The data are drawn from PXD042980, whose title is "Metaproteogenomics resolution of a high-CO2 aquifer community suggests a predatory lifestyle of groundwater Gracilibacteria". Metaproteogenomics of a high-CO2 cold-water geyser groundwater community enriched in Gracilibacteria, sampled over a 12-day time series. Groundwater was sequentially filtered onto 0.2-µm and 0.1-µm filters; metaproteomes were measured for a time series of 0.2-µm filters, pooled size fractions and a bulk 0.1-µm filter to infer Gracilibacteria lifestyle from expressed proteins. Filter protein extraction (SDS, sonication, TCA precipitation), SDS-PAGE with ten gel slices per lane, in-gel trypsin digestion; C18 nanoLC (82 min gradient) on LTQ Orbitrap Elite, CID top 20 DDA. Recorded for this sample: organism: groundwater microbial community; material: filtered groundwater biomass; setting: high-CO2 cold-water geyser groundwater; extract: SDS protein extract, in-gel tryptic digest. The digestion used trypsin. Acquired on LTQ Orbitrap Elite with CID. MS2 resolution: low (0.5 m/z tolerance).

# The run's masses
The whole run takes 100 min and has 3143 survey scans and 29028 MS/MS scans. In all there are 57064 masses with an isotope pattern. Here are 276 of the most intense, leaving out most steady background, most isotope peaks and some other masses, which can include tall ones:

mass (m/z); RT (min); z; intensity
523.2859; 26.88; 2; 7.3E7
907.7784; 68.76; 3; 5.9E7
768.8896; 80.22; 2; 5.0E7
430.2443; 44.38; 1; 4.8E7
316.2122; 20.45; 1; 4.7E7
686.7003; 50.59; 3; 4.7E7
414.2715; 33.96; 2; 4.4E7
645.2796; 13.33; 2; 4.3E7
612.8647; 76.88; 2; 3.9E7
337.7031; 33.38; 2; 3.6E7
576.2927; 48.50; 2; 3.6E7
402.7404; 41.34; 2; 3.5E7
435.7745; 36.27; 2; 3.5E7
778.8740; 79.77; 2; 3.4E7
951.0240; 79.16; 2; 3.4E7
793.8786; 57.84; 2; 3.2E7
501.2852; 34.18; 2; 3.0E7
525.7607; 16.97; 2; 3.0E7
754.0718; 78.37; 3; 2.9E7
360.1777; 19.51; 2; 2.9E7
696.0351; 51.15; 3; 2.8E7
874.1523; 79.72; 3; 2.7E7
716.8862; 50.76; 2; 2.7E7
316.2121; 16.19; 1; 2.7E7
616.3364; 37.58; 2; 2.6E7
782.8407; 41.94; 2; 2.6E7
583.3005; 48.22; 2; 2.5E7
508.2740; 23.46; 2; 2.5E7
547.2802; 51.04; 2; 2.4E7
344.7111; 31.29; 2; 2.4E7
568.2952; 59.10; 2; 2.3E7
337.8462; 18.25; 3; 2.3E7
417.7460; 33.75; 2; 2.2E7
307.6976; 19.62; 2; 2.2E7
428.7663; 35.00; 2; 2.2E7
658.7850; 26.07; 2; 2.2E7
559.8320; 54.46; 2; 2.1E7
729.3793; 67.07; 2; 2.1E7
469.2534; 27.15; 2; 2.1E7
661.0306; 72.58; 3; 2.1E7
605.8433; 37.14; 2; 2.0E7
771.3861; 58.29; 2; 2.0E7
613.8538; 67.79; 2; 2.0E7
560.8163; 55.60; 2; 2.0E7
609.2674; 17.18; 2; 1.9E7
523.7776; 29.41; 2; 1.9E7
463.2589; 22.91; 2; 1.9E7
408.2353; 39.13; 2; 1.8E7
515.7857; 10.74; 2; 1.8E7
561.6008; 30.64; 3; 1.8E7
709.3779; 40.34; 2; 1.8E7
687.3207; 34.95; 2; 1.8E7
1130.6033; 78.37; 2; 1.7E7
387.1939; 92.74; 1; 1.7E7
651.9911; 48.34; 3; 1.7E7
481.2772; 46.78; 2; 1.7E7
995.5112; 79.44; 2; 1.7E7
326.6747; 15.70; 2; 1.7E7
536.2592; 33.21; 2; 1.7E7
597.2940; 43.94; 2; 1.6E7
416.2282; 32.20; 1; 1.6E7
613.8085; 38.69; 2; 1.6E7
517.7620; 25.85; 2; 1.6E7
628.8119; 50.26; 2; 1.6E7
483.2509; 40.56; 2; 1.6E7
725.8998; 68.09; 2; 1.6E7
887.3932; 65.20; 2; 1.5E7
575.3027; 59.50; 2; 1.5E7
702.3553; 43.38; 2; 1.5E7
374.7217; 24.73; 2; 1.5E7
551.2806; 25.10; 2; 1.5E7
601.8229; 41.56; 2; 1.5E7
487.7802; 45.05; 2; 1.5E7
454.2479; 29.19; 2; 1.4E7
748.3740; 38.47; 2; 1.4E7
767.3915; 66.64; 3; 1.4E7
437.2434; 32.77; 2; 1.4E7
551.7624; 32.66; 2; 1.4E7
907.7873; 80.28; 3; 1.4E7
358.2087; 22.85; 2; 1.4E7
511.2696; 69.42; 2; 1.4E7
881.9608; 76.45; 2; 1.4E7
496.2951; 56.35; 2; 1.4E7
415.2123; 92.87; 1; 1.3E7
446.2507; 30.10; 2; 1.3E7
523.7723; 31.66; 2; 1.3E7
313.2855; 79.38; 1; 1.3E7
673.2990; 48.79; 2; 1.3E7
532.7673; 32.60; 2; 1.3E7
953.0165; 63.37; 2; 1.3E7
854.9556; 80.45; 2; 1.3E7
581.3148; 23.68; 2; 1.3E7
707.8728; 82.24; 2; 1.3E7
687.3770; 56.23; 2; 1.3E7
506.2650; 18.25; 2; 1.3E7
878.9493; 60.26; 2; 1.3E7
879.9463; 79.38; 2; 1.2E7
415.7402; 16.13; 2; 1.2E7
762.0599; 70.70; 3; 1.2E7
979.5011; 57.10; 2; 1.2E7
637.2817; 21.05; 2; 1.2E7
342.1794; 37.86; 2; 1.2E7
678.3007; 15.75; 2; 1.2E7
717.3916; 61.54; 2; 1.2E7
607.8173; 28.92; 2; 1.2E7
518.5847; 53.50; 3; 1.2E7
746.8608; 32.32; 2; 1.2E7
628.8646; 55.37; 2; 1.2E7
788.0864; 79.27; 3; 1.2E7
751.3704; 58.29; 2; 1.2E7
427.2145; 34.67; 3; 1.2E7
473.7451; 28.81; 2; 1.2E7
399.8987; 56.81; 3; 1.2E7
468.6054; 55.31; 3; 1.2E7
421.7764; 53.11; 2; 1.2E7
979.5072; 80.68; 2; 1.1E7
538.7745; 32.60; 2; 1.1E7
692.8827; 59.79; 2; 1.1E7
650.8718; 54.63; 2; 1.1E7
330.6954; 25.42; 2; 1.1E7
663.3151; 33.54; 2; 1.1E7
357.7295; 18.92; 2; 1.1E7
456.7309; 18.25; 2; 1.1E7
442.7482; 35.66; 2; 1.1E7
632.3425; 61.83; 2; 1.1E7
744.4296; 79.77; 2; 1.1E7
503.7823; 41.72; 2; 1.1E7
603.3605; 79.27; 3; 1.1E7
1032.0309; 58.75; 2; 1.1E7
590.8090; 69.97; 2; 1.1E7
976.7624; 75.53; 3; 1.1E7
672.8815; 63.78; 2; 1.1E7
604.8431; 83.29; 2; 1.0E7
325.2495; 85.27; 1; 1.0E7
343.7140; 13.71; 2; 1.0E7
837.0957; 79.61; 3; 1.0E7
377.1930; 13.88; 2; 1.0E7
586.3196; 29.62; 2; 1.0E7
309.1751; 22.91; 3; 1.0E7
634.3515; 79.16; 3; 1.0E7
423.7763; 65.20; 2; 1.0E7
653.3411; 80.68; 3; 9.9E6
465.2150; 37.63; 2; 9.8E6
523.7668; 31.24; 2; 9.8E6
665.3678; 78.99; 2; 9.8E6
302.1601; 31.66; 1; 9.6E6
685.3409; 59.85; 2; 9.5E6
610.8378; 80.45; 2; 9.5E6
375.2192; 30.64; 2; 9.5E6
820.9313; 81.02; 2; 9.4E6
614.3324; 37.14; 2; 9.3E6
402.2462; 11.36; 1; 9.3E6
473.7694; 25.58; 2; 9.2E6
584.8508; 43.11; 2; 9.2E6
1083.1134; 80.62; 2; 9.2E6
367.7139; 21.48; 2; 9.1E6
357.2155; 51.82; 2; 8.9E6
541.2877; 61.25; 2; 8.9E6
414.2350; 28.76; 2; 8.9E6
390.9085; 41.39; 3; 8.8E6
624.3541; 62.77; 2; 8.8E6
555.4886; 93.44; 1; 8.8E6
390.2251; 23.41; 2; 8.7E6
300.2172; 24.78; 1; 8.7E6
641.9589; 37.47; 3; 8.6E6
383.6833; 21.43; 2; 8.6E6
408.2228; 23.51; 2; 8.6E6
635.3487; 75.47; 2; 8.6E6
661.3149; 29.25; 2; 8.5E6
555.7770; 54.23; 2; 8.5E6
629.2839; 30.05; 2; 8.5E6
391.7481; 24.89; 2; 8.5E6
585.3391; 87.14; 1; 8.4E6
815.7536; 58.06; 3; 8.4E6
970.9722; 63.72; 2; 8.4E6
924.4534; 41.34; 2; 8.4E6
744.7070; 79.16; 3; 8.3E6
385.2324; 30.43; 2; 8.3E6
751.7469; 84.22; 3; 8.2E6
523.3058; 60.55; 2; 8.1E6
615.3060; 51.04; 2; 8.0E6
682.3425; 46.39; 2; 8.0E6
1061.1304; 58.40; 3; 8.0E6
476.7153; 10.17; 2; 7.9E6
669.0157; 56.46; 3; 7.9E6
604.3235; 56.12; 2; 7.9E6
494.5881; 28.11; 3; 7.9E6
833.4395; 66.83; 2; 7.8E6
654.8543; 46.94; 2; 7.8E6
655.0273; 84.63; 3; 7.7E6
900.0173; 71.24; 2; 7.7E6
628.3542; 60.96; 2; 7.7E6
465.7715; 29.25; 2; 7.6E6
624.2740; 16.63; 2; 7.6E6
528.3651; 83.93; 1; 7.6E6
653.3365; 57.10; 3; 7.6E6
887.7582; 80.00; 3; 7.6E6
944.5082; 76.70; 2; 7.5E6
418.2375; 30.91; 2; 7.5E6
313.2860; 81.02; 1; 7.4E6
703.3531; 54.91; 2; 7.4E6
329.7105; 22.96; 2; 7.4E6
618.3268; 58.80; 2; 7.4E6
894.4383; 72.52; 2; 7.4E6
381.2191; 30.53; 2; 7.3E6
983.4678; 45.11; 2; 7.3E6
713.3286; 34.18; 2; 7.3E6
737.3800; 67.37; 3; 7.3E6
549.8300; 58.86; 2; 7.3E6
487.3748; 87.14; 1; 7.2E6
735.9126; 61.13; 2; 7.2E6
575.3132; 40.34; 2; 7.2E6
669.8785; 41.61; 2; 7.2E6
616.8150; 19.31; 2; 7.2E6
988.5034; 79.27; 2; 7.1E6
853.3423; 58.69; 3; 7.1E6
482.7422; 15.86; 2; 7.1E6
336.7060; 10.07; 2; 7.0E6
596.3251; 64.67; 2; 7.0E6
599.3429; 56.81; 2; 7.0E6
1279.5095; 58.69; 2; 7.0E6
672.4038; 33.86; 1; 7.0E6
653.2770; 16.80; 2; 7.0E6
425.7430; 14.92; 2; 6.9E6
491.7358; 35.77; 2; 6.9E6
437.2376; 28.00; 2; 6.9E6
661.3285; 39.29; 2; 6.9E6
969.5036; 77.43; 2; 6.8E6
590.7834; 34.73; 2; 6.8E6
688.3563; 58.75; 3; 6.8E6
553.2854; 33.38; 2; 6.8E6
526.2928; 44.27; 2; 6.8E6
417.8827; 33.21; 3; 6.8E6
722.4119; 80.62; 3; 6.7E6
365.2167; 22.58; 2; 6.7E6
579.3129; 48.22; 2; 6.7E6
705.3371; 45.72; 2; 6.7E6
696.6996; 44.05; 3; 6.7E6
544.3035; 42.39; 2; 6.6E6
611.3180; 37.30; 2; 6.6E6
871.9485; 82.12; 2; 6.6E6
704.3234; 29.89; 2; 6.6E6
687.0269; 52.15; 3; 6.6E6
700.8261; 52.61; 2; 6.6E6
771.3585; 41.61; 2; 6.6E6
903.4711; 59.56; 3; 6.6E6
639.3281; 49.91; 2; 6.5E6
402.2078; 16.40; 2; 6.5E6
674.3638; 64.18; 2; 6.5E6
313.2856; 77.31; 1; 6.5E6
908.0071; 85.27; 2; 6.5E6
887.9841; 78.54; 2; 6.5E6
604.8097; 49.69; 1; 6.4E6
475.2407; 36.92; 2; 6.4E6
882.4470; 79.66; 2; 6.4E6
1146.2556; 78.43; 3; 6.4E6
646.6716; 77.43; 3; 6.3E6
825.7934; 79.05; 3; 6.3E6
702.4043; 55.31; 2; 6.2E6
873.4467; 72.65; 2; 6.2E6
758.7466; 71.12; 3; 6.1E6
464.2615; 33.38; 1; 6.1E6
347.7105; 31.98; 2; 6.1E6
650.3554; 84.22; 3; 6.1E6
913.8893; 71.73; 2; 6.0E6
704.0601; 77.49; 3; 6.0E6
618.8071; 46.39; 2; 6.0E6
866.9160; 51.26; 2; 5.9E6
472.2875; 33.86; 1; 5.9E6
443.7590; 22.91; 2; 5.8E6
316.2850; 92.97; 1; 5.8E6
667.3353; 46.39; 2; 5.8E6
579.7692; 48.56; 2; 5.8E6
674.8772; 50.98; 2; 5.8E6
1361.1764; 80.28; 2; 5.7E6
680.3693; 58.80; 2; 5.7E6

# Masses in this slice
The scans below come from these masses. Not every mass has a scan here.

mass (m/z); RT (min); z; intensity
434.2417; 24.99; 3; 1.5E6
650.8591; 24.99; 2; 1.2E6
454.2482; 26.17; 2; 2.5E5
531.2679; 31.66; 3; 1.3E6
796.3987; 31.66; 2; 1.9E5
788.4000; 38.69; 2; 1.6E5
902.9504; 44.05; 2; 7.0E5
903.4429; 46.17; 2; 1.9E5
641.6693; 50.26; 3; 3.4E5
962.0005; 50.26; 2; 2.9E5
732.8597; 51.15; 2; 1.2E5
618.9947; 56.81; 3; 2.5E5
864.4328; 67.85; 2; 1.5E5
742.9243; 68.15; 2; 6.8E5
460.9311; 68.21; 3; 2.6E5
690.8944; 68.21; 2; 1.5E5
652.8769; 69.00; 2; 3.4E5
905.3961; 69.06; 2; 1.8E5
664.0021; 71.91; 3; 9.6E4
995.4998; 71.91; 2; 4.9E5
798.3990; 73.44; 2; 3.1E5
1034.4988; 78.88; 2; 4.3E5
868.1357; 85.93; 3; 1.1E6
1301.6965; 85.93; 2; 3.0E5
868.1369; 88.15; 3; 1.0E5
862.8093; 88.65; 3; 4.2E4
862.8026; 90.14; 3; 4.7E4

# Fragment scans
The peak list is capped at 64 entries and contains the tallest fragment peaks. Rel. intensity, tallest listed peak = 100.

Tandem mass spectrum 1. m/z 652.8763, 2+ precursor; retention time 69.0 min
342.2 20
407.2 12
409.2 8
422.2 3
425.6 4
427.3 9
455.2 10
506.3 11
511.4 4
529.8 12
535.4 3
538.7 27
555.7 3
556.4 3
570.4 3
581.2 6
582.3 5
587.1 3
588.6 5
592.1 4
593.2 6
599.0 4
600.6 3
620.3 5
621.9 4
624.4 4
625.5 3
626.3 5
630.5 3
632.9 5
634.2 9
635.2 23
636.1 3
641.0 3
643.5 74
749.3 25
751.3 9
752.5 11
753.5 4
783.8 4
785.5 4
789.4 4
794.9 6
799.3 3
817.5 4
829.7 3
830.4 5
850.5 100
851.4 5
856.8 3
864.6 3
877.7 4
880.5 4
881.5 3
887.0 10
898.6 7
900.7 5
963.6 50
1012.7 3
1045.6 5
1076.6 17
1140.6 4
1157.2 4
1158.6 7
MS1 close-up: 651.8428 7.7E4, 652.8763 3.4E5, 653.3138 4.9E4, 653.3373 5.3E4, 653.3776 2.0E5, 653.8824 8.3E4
Likeliest peptide: LDIITNEVFIK
Assignment confidence: high, 99%
Ion assignments:
407.2 → y3
506.3 → y4
635.2 → y5
749.3 → y6
850.5 → y7
963.6 → y8
1076.6 → y9
538.7 → y9++
342.2 → b3
455.2 → b4
556.4 → b5
898.6 → b8
1045.6 → b9
1158.6 → b10
529.8 → y9-H2O++
880.5 → b8-H2O
1140.6 → b10-H2O
427.3 → a4
643.5 → parent-H2O++
636.1 → y5 13C
851.4 → y7 13C

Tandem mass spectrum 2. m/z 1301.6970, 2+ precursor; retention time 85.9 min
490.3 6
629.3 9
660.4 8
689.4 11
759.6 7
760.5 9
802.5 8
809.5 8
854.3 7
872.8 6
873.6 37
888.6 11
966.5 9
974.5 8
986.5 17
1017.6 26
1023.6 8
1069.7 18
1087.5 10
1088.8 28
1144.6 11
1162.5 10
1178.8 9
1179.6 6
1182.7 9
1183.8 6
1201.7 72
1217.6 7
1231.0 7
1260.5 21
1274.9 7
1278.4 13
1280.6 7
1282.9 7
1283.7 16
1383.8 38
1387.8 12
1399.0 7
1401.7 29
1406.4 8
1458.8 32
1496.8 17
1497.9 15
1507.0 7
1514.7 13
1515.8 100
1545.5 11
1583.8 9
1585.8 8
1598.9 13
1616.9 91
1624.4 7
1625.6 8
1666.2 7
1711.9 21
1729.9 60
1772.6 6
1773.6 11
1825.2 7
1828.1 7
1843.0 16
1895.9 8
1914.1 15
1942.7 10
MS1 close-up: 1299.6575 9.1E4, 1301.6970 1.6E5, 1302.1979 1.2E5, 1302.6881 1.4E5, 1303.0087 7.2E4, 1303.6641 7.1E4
Likeliest peptide: AM(ox)LEDIAILTGGTVIAEEVGLTLEK
Assignment confidence: high, 99%
Ion assignments:
490.3 → y4
660.4 → y6
759.6 → y7
888.6 → y8
1017.6 → y9
1088.8 → y10
1458.8 → y14
1515.8 → y15
1616.9 → y16
1729.9 → y17
1843.0 → y18
1914.1 → y19
689.4 → b6
760.5 → b7
873.6 → b8
986.5 → b9
1087.5 → b10
1144.6 → b11
1514.7 → b15
1585.8 → b16
1942.7 → b19
1283.7 → y12-NH3
1598.9 → y16-H2O
1711.9 → y17-H2O
1825.2 → y18-H2O
1895.9 → y19-H2O
1069.7 → b10-H2O
1383.8 → b14-H2O
1496.8 → b15-H2O
1201.7 → y11 or b12
1401.7 → y13 or b14
1497.9 → b15-H2O 13C

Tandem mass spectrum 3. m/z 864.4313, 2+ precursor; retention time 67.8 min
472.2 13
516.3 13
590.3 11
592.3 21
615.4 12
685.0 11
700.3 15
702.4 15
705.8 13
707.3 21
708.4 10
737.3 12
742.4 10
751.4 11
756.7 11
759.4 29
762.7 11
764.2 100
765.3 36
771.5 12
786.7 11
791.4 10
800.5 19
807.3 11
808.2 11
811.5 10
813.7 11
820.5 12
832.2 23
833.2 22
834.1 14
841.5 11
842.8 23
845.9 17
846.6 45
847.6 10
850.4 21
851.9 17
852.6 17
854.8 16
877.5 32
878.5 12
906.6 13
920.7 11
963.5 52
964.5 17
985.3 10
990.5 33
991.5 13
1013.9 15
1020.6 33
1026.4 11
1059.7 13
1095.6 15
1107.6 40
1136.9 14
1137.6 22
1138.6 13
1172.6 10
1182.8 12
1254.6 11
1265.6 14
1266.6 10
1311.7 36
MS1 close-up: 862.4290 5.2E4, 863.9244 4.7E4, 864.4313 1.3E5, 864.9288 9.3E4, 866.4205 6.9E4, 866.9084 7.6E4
Likeliest peptide: AQDFQFILGDGQM(ox)LK at M+1
Assignment confidence: high, 99%
Ion assignments:
592.3 → y5
707.3 → y6
764.2 → y7
877.5 → y8
990.5 → y9
1137.6 → y10
1265.6 → y11
590.3 → b5
737.3 → b6
850.4 → b7
963.5 → b8
1020.6 → b9
854.8 → parent-H2O++
708.4 → y6 13C
765.3 → y7 13C
878.5 → y8 13C
964.5 → b8 13C
991.5 → y9 13C
1138.6 → y10 13C
1266.6 → y11 13C

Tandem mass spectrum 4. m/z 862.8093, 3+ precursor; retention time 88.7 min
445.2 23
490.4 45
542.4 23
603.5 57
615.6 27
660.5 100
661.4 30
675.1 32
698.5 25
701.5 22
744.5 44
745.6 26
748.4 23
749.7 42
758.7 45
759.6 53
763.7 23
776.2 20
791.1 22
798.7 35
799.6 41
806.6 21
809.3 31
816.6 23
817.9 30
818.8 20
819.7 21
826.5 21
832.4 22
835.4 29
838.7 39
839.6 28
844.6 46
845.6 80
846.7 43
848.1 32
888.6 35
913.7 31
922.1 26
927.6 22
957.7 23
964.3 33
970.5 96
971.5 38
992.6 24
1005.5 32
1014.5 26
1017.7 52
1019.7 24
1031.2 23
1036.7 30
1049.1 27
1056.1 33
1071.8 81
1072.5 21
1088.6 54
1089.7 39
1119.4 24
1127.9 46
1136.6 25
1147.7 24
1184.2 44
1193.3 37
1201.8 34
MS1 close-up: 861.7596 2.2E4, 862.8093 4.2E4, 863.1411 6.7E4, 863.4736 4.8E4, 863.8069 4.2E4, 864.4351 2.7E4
Against scan 2, this peptide measures about 15.97 Da lighter. Shared peaks include that scan's y4, y6, y7, y8, y9 and y10. Shifted by that mass: scan 2's b7 to 744.5.
Likeliest peptide: AMLEDIAILTGGTVIAEEVGLTLEK
Assignment confidence: fairly high, 90%
Ion assignments:
490.4 → y4
603.5 → y5
660.5 → y6
759.6 → y7
888.6 → y8
1017.7 → y9
1088.6 → y10
1201.8 → y11
701.5 → y13++
758.7 → y15++
809.3 → y16++
922.1 → y18++
957.7 → y19++
1014.5 → y20++
445.2 → b4
744.5 → b7
964.3 → b19++
992.6 → b20++
1049.1 → b21++
542.4 → b5-H2O
1071.8 → y21++ or b10
661.4 → y6 13C
745.6 → b7 13C
1089.7 → y10 13C

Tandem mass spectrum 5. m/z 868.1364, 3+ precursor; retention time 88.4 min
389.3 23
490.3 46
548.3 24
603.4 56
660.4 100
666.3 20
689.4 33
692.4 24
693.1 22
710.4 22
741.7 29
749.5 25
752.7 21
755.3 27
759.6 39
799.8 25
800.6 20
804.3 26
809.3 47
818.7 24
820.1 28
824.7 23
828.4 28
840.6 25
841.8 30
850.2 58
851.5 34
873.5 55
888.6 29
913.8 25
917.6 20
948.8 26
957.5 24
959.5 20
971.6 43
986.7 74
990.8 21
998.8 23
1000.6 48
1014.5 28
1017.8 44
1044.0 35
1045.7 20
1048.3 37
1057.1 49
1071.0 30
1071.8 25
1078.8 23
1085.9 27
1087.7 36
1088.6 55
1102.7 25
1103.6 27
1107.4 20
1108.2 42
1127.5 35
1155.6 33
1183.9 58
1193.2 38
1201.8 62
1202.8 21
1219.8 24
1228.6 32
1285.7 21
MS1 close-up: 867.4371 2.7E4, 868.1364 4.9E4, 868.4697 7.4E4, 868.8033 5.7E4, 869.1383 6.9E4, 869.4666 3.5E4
Same neutral mass as scan 2, at another charge, but 3 min later. Recurring here: scan 2's b9, b10, y4, y6, y7, y8, y9 and y10.
Likeliest peptide: AM(ox)LEDIAILTGGTVIAEEVGLTLEK
Assignment confidence: high, 99%
Ion assignments:
389.3 → y3
490.3 → y4
603.4 → y5
660.4 → y6
759.6 → y7
888.6 → y8
1017.8 → y9
1088.6 → y10
1201.8 → y11
809.3 → y16++
957.5 → y19++
1014.5 → y20++
1193.2 → y23++
689.4 → b6
873.5 → b8
986.7 → b9
1087.7 → b10
1000.6 → b20++
1057.1 → b21++
1228.6 → b24++
948.8 → y19-H2O++
1048.3 → b21-H2O++
1219.8 → b24-H2O++
548.3 → a5
692.4 → b14-H2O++ or y13-H2O++
1202.8 → y11 13C

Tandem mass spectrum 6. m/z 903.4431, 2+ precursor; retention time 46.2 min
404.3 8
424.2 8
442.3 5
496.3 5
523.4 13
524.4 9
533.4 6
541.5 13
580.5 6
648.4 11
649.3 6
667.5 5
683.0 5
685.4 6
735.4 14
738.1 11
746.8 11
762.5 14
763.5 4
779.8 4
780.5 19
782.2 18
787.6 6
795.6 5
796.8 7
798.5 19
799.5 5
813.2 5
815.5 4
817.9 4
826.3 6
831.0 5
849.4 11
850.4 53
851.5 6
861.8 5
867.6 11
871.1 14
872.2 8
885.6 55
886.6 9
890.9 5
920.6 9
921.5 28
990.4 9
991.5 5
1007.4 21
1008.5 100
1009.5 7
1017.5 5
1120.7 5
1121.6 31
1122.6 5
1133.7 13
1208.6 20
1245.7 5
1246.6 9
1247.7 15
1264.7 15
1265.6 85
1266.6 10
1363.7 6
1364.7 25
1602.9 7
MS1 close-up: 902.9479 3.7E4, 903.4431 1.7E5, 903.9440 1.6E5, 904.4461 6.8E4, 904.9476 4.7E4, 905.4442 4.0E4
Likeliest peptide: EIAQVGSISAN(deam)SDESIGK
Assignment confidence: high, 98%
Ion assignments:
404.3 → y4
533.4 → y5
648.4 → y6
735.4 → y7
850.4 → y8
921.5 → y9
1008.5 → y10
1121.6 → y11
1208.6 → y12
1265.6 → y13
1364.7 → y14
683.0 → y14++
746.8 → y15++
442.3 → b4
541.5 → b5
685.4 → b7
798.5 → b8
885.6 → b9
1602.9 → b16
1247.7 → y13-H2O
738.1 → y15-H2O++
424.2 → b4-H2O
523.4 → b5-H2O
667.5 → b7-H2O
780.5 → b8-H2O
867.6 → b9-H2O
1245.7 → a13
649.3 → y6 13C
799.5 → b8 13C
851.5 → y8 13C
886.6 → b9 13C
1009.5 → y10 13C
1122.6 → y11 13C
1266.6 → y13 13C

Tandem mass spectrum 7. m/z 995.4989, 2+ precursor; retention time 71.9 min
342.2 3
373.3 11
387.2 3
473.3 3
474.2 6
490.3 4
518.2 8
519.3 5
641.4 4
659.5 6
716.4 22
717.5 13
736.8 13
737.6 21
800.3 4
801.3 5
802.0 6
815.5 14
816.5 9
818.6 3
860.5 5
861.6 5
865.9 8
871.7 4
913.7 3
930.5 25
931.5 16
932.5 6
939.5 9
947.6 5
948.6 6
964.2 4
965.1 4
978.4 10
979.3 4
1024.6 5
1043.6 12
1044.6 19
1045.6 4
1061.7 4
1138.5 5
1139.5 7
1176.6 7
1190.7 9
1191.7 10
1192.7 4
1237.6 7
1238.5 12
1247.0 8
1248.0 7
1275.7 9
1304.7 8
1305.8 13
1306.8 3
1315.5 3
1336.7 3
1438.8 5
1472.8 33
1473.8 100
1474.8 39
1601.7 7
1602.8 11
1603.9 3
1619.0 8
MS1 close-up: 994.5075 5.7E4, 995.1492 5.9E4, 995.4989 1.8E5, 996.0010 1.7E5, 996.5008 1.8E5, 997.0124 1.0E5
Likeliest peptide: LFGAEPANFLDVGGGATPEK
Assignment confidence: high, 99%
Ion assignments:
373.3 → y3
474.2 → y4
659.5 → y7
716.4 → y8
815.5 → y9
1043.6 → y11
1190.7 → y12
1304.7 → y13
1472.8 → y15
736.8 → y15++
1601.7 → y16
518.2 → b5
947.6 → b9
641.4 → y7-H2O
490.3 → a5
930.5 → y10 or b9-NH3
717.5 → y8 13C
816.5 → y9 13C

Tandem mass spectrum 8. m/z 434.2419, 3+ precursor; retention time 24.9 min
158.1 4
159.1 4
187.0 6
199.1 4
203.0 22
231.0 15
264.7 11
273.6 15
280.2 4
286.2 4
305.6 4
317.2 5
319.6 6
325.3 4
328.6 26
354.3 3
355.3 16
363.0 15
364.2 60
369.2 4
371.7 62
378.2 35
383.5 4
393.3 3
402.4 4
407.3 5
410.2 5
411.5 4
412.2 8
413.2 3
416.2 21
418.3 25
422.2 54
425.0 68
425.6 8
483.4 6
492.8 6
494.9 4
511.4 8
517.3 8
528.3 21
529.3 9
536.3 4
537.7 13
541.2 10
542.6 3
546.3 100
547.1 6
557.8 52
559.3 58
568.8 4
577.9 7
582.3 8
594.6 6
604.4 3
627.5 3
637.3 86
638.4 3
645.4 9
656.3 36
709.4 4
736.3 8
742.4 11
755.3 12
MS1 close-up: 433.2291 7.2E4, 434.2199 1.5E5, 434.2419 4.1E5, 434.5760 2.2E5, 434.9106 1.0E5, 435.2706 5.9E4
Likeliest peptide: KSVDQ(deam)PVQTGLK
Assignment confidence: high, 98%
Ion assignments:
317.2 → y3
418.3 → y4
546.3 → y5
273.6 → y5++
645.4 → y6
742.4 → y7
371.7 → y7++
559.3 → b5
656.3 → b6
328.6 → b6++
755.3 → b7
378.2 → b7++
492.8 → b9++
528.3 → y5-H2O
199.1 → b2-NH3
412.2 → b4-H2O
541.2 → b5-H2O
529.3 → y5-H2O 13C

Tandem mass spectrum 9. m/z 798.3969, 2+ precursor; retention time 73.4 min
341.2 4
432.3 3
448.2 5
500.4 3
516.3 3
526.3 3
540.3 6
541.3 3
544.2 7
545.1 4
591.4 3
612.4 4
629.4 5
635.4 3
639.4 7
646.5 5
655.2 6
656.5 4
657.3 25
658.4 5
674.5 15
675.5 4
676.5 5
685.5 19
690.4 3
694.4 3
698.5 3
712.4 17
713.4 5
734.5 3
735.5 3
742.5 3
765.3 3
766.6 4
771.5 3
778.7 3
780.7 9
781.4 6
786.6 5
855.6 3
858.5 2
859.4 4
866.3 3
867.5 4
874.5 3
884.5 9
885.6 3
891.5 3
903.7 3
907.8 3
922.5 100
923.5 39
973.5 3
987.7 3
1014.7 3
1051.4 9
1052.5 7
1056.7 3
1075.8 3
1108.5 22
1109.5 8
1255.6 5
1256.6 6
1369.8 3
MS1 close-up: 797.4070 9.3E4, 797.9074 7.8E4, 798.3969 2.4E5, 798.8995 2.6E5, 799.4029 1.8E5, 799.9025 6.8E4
Likeliest peptide: LLNFGEPLGDFM(ox)AR
Assignment confidence: high, 99%
Ion assignments:
540.3 → y4
655.2 → y5
712.4 → y6
922.5 → y8
1051.4 → y9
526.3 → y9++
1108.5 → y10
1255.6 → y11
685.5 → y12++
341.2 → b3
674.5 → b6
771.5 → b7
884.5 → b8
657.3 → b6-NH3
867.5 → b8-NH3
658.4 → b6-NH3 13C
675.5 → b6 13C
713.4 → y6 13C
885.6 → b8 13C
923.5 → y8 13C
1052.5 → y9 13C
1109.5 → y10 13C

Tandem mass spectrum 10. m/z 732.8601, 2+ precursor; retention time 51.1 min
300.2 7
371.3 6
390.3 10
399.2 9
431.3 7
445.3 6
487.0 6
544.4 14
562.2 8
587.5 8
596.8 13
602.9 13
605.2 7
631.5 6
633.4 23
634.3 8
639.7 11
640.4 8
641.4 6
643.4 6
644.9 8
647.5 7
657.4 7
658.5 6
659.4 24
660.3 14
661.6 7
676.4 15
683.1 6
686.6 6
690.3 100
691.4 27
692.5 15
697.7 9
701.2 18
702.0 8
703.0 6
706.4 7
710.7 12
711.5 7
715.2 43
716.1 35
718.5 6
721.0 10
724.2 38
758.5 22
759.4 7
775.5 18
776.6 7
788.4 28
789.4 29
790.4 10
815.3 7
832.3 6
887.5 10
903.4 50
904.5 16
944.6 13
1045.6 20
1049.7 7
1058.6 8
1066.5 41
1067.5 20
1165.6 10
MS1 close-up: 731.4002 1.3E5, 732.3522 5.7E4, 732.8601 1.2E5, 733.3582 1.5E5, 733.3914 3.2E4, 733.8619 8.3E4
Likeliest peptide: LGEVYNVGGWNEK
Assignment confidence: high, 99%
Ion assignments:
390.3 → y3
633.4 → y5
690.3 → y6
789.4 → y7
903.4 → y8
1066.5 → y9
1165.6 → y10
300.2 → b3
399.2 → b4
562.2 → b5
775.5 → b7
832.3 → b8
544.4 → b5-H2O
659.4 → b6-NH3
758.5 → b7-NH3
1058.6 → b10-NH3
371.3 → a4
676.4 → b6 or y12++
724.2 → parent-H2O++
634.3 → y5 13C
691.4 → y6 13C
759.4 → b7-NH3 13C
776.6 → b7 13C
790.4 → y7 13C
904.5 → y8 13C
1067.5 → y9 13C

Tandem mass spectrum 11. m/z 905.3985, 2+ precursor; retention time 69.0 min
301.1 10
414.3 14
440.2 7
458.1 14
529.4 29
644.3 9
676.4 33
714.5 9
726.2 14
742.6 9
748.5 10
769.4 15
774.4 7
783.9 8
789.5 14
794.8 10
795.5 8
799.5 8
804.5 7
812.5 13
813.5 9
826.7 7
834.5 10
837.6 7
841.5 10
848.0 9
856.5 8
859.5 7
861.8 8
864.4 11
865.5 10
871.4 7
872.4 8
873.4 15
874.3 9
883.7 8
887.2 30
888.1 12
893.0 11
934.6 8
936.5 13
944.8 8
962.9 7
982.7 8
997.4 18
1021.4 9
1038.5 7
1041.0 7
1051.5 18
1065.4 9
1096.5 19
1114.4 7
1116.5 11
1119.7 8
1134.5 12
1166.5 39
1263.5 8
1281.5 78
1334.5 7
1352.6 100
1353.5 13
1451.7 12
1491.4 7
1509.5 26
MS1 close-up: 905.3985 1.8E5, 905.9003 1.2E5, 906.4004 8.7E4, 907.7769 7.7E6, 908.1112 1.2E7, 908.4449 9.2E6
Likeliest peptide: DAGDVADDDM(ox)IFDIGPK
Assignment confidence: high, 99%
Ion assignments:
301.1 → y3
414.3 → y4
529.4 → y5
676.4 → y6
789.5 → y7
936.5 → y8
1051.5 → y9
1166.5 → y10
1352.6 → y12
1451.7 → y13
783.9 → y14++
812.5 → y15++
848.0 → y16++
458.1 → b5
644.3 → b7
1021.4 → b10
1134.5 → b11
1509.5 → b14
1334.5 → y12-H2O
440.2 → b5-H2O
1116.5 → b11-H2O
1281.5 → y11 or b12
1353.5 → y12 13C

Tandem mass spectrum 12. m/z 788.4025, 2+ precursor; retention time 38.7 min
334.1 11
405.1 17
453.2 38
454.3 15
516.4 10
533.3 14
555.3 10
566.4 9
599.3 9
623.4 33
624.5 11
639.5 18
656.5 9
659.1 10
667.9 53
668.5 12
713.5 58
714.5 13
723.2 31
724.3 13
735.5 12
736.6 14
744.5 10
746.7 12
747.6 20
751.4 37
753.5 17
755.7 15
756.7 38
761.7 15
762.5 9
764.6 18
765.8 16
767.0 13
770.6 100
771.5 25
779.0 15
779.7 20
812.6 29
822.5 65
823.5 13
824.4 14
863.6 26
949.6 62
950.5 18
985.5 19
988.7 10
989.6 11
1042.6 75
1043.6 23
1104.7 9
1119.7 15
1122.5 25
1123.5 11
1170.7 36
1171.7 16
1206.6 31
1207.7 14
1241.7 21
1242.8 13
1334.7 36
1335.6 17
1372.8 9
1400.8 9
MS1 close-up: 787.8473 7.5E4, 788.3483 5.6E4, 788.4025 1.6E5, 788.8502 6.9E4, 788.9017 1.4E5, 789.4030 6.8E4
Likeliest peptide: LQGASGIHVGTMGYGK
Assignment confidence: medium, 75%
Runners-up: LQGASGIHVGTM(ox)GFGK [very low, 20%]
Ion assignments (first sequence):
555.3 → y5
656.5 → y6
713.5 → y7
812.6 → y8
949.6 → y9
1119.7 → y11
1206.6 → y12
1334.7 → y14
667.9 → y14++
764.6 → b8
863.6 → b9
1372.8 → b14
747.6 → b8-NH3
639.5 → y13++ or y6-NH3
779.7 → parent-H2O++
714.5 → y7 13C
950.5 → y9 13C
1207.7 → y12 13C
1335.6 → y14 13C

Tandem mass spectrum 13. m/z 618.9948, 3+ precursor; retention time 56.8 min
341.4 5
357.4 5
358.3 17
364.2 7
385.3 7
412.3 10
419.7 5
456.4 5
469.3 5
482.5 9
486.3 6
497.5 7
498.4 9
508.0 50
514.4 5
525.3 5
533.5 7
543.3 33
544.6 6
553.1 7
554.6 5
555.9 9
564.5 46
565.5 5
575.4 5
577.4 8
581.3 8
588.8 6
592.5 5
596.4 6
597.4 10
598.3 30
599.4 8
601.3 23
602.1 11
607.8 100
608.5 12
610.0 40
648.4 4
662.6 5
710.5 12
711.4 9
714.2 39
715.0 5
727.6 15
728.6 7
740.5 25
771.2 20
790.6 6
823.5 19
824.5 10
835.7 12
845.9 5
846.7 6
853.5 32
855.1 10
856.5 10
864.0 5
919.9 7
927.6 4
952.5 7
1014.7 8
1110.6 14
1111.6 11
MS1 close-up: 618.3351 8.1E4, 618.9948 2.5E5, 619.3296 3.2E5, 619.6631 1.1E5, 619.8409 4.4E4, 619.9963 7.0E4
Likeliest peptide: not identified

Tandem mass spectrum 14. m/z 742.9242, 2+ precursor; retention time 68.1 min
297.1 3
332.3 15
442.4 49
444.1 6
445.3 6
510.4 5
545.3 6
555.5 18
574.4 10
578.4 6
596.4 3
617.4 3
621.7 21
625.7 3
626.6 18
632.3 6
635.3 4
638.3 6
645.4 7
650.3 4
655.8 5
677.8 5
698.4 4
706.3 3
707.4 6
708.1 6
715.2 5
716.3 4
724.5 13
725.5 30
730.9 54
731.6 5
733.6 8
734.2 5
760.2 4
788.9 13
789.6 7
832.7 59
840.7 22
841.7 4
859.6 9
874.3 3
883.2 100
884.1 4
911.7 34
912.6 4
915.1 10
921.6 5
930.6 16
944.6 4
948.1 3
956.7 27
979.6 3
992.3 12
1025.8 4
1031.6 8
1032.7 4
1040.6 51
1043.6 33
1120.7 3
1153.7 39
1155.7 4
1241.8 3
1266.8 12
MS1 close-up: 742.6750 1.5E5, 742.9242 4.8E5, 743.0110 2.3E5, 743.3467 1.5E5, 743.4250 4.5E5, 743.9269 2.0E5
Likeliest peptide: M(ox)ALLEADVALPVVK
Assignment confidence: high, 99%
Ion assignments:
442.4 → y4
555.5 → y5
626.6 → y6
725.5 → y7
840.7 → y8
911.7 → y9
1040.6 → y10
1153.7 → y11
1266.8 → y12
332.3 → b3
445.3 → b4
574.4 → b5
645.4 → b6
859.6 → b8
930.6 → b9
1043.6 → b10
617.4 → a6
841.7 → y8 13C

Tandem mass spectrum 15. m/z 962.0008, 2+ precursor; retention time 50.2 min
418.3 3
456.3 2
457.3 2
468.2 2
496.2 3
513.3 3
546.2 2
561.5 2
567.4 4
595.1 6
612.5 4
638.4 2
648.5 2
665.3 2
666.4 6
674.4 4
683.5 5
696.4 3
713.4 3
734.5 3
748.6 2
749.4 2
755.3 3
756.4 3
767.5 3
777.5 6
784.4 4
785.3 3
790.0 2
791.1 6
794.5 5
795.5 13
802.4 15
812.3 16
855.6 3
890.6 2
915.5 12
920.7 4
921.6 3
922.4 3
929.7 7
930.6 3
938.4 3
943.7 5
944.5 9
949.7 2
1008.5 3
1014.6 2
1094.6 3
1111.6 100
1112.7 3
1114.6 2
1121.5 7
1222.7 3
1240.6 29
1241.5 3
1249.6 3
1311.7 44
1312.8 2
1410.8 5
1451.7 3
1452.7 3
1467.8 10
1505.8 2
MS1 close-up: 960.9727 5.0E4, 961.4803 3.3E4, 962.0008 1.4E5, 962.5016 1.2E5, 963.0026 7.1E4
Likeliest peptide: VNELGVAEPVIQQQGADR
Assignment confidence: high, 99%
Ion assignments:
418.3 → y4
546.2 → y5
674.4 → y6
802.4 → y7
915.5 → y8
1111.6 → y10
1240.6 → y11
1311.7 → y12
1410.8 → y13
1467.8 → y14
734.5 → y14++
791.1 → y15++
855.6 → y16++
456.3 → b4
513.3 → b5
612.5 → b6
683.5 → b7
812.3 → b8
1008.5 → b10
1249.6 → b12
1505.8 → b14
1094.6 → y10-NH3
1222.7 → y11-H2O
496.2 → b5-NH3
665.3 → b7-H2O
666.4 → b7-NH3
794.5 → b8-H2O
795.5 → b8-NH3
1112.7 → y10 13C
1241.5 → y11 13C
1312.8 → y12 13C

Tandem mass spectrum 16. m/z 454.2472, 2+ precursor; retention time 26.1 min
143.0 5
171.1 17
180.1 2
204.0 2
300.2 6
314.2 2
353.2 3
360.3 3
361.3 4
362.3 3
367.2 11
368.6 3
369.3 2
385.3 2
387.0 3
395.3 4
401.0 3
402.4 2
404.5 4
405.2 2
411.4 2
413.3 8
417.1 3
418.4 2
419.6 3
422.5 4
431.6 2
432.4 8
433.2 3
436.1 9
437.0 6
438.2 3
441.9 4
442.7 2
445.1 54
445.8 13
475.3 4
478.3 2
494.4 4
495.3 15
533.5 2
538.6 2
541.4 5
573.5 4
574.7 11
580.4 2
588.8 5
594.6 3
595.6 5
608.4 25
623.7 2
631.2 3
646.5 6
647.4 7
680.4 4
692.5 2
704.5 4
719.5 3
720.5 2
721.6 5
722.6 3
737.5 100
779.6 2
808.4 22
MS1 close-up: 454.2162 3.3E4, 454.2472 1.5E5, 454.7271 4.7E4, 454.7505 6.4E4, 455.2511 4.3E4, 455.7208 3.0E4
Likeliest peptide: VAELQYGK
Assignment confidence: low, 50%
Runners-up: VAEIQYGK [low, 50%]
Ion assignments (first sequence):
367.2 → y3
495.3 → y4
608.4 → y5
737.5 → y6
808.4 → y7
171.1 → b2
300.2 → b3
413.3 → b4
541.4 → b5
704.5 → b6
719.5 → y6-H2O
395.3 → b4-H2O
385.3 → a4
445.1 → parent-H2O++

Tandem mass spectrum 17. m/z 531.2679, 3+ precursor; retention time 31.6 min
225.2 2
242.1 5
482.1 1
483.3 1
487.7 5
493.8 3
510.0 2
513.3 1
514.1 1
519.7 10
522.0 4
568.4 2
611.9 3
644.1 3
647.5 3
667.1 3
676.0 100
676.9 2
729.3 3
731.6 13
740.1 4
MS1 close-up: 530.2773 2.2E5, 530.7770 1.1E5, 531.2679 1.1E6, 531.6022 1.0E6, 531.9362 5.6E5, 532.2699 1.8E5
Likeliest peptide: LQGASGIHVGTM(ox)GYGK
Assignment confidence: high, 99%
Ion assignments:
729.3 → y7
611.9 → y12++
647.5 → y13++
676.0 → y14++
740.1 → y15++
493.8 → y15+++
242.1 → b2
731.6 → y15-NH3++
225.2 → b2-NH3

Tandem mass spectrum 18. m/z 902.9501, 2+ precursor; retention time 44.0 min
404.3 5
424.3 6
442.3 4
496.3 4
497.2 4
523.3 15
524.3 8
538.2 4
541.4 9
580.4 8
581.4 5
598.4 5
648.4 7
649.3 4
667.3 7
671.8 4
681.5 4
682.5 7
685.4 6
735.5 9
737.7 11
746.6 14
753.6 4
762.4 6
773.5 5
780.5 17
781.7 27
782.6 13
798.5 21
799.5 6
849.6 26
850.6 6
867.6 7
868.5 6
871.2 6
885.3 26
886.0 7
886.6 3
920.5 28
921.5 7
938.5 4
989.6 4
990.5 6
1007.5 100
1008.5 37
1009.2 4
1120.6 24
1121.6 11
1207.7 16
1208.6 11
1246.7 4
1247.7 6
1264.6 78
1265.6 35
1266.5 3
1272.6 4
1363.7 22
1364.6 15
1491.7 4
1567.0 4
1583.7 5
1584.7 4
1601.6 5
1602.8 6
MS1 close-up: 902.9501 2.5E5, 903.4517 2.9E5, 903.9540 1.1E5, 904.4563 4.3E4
Relative to scan 6, this peptide measures about 0.99 Da lighter. Recurring here: scan 6's b4, b5, b7, b8, y4, y6, y7 and y15++.
Likeliest peptide: EIAQVGSISANSDESIGK
Assignment confidence: high, 99%
Ion assignments:
404.3 → y4
648.4 → y6
735.5 → y7
849.6 → y8
920.5 → y9
1007.5 → y10
1120.6 → y11
1207.7 → y12
1264.6 → y13
1363.7 → y14
682.5 → y14++
1491.7 → y15
746.6 → y15++
442.3 → b4
541.4 → b5
598.4 → b6
685.4 → b7
798.5 → b8
1272.6 → b13
989.6 → y10-H2O
990.5 → y10-NH3
1246.7 → y13-H2O
1247.7 → y13-NH3
737.7 → y15-H2O++
424.3 → b4-H2O
523.3 → b5-H2O
580.4 → b6-H2O
780.5 → b8-H2O
867.6 → b9-H2O
938.5 → b10-H2O
799.5 → b8 13C
850.6 → y8 13C
921.5 → y9 13C
1008.5 → y10 13C
1121.6 → y11 13C
1208.6 → y12 13C
1265.6 → y13 13C
1364.6 → y14 13C

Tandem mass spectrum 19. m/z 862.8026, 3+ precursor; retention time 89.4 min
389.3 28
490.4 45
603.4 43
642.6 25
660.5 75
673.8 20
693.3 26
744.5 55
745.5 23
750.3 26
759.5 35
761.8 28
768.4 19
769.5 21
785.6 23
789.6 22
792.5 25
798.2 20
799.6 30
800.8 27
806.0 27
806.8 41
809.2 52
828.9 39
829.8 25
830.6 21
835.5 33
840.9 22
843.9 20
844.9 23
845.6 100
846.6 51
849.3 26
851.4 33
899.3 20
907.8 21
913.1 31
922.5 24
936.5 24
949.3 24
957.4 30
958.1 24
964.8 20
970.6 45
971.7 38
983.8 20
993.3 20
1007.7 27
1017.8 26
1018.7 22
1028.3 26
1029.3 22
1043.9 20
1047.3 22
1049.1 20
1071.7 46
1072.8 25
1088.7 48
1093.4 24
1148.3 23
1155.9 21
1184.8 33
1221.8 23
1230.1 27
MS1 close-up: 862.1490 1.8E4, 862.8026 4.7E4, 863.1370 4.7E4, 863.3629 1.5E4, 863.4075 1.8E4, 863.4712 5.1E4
Same precursor as scan 4. Shared peaks include scan 4's b7, b21++, y4, y5, y6, y7, y10 and y16++.
Likeliest peptide: AMLEDIAILTGGTVIAEEVGLTLEK
Assignment confidence: fairly high, 90%
Ion assignments:
389.3 → y3
490.4 → y4
603.4 → y5
660.5 → y6
759.5 → y7
1088.7 → y10
809.2 → y16++
744.5 → b7
970.6 → b9
785.6 → b16++
1049.1 → b21++
983.8 → b20-H2O++
1071.7 → b10 or y21++
745.5 → b7 13C

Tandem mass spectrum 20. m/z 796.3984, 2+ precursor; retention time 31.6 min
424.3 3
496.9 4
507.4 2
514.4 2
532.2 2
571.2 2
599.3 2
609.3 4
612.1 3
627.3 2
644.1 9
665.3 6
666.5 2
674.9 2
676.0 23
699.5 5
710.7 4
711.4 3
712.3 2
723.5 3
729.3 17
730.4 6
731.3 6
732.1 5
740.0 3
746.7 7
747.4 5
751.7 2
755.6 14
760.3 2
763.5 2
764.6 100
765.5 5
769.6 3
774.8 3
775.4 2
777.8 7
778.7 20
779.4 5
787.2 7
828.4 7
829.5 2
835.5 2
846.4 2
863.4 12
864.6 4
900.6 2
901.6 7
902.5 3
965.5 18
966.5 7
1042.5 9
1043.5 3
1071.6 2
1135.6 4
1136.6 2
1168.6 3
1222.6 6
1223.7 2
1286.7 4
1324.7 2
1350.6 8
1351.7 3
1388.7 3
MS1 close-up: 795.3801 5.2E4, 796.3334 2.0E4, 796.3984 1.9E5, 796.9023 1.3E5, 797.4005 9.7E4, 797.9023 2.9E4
Likeliest peptide: LQGASGIHVGTM(ox)GYGK
Assignment confidence: high, 99%
Ion assignments:
424.3 → y4
571.2 → y5
729.3 → y7
828.4 → y8
965.5 → y9
1135.6 → y11
1222.6 → y12
1350.6 → y14
676.0 → y14++
514.4 → b6
627.3 → b7
764.6 → b8
863.4 → b9
1168.6 → b12
1388.7 → b14
609.3 → b7-H2O
747.4 → b8-NH3
846.4 → b9-NH3
599.3 → a7
835.5 → a9
730.4 → y7 13C
765.5 → b8 13C
829.5 → y8 13C
864.6 → b9 13C
966.5 → y9 13C
1136.6 → y11 13C
1223.7 → y12 13C
1351.7 → y14 13C

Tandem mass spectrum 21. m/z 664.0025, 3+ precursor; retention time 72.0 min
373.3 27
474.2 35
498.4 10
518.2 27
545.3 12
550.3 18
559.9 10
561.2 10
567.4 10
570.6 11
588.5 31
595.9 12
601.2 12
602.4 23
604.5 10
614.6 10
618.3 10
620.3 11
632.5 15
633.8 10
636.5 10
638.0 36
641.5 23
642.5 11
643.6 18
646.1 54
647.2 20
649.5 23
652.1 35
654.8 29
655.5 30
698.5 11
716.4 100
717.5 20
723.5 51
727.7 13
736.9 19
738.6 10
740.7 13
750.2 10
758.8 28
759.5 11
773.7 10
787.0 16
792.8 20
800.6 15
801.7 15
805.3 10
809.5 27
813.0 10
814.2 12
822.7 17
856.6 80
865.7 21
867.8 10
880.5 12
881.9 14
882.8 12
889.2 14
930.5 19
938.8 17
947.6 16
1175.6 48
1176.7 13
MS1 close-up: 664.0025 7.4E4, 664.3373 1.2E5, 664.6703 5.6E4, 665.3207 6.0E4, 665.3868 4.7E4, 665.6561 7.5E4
Same neutral mass as scan 7, at another charge and at about the same time. Shared peaks include scan 7's b5, b9, y3, y4, y8 and y15++.
Likeliest peptide: LFGAEPANFLDVGGGATPEK
Assignment confidence: high, 99%
Ion assignments:
373.3 → y3
474.2 → y4
545.3 → y5
602.4 → y6
716.4 → y8
595.9 → y12++
736.9 → y15++
865.7 → y18++
518.2 → b5
947.6 → b9
1175.6 → b11
588.5 → b11++
638.0 → b12++
723.5 → b15++
758.8 → b16++
809.5 → b17++
856.6 → y18-H2O++
930.5 → y10 or b9-NH3
717.5 → y8 13C
1176.7 → b11 13C

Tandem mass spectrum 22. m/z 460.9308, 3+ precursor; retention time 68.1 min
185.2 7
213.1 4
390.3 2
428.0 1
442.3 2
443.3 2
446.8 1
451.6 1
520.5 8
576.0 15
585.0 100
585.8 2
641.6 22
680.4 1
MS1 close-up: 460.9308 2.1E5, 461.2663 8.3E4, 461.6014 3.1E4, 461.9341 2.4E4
Likeliest peptide: VIEFLVEEFKK
Assignment confidence: high, 99%
Ion assignments:
680.4 → y5
520.5 → y8++
585.0 → y9++
641.6 → y10++
213.1 → b2
576.0 → y9-H2O++
185.2 → a2

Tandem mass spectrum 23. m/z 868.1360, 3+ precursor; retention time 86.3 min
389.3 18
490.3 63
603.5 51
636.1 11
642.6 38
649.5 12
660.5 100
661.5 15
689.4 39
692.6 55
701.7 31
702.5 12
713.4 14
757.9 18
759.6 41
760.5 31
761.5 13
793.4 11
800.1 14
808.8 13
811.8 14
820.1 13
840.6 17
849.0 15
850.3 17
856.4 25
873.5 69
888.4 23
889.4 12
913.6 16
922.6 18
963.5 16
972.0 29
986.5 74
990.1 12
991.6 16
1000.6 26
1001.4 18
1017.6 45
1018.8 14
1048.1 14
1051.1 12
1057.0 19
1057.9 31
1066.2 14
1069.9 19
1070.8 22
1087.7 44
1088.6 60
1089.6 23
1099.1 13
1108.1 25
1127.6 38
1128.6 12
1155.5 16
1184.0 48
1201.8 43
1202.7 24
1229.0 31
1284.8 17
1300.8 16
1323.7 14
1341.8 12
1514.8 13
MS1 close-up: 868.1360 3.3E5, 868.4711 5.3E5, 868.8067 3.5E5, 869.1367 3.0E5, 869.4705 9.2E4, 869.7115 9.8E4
The same precursor as scan 5, but 2 min earlier. Shared peaks include that scan's y3, y4, y5, y6, y7, y9, y10 and y11.
Likeliest peptide: AM(ox)LEDIAILTGGTVIAEEVGLTLEK
Assignment confidence: high, 99%
Ion assignments:
389.3 → y3
490.3 → y4
603.5 → y5
660.5 → y6
759.6 → y7
1017.6 → y9
1088.6 → y10
1201.8 → y11
1300.8 → y12
689.4 → b6
873.5 → b8
1087.7 → b10
1514.8 → b15
757.9 → b15++
793.4 → b16++
972.0 → b19++
1057.0 → b21++
1229.0 → b24++
800.1 → y16-H2O++
1284.8 → b13-H2O
991.6 → b20-H2O++
1048.1 → b21-H2O++
692.6 → b14-H2O++ or y13-H2O++
701.7 → y13++ or b14++
1000.6 → b20++ or y9-NH3
661.5 → y6 13C
1018.8 → y9 13C
1089.6 → y10 13C
1202.7 → y11 13C

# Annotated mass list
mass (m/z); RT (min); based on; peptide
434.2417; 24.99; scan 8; KSVDQ(deam)PVQTGLK
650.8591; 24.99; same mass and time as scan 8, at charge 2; KSVDQ(deam)PVQTGLK
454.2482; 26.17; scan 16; VAELQYGK (I or L uncertain)
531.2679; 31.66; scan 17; LQGASGIHVGTM(ox)GYGK
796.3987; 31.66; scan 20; LQGASGIHVGTM(ox)GYGK
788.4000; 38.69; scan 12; LQGASGIHVGTMGYGK (uncertain)
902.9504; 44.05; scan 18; EIAQVGSISANSDESIGK
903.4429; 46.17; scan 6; EIAQVGSISAN(deam)SDESIGK
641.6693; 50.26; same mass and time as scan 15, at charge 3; VNELGVAEPVIQQQGADR
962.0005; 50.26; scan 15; VNELGVAEPVIQQQGADR
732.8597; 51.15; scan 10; LGEVYNVGGWNEK
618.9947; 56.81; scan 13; unlabelled
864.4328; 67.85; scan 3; AQDFQFILGDGQM(ox)LK at M+1
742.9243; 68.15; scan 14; M(ox)ALLEADVALPVVK
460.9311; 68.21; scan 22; VIEFLVEEFKK
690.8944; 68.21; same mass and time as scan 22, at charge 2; VIEFLVEEFKK
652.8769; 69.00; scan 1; LDIITNEVFIK
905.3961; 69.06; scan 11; DAGDVADDDM(ox)IFDIGPK
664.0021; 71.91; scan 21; LFGAEPANFLDVGGGATPEK
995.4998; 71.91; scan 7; LFGAEPANFLDVGGGATPEK
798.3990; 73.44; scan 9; LLNFGEPLGDFM(ox)AR
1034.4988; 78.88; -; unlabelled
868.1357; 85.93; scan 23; AM(ox)LEDIAILTGGTVIAEEVGLTLEK
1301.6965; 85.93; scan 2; AM(ox)LEDIAILTGGTVIAEEVGLTLEK
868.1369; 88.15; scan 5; AM(ox)LEDIAILTGGTVIAEEVGLTLEK
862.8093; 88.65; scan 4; AMLEDIAILTGGTVIAEEVGLTLEK
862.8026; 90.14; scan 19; AMLEDIAILTGGTVIAEEVGLTLEK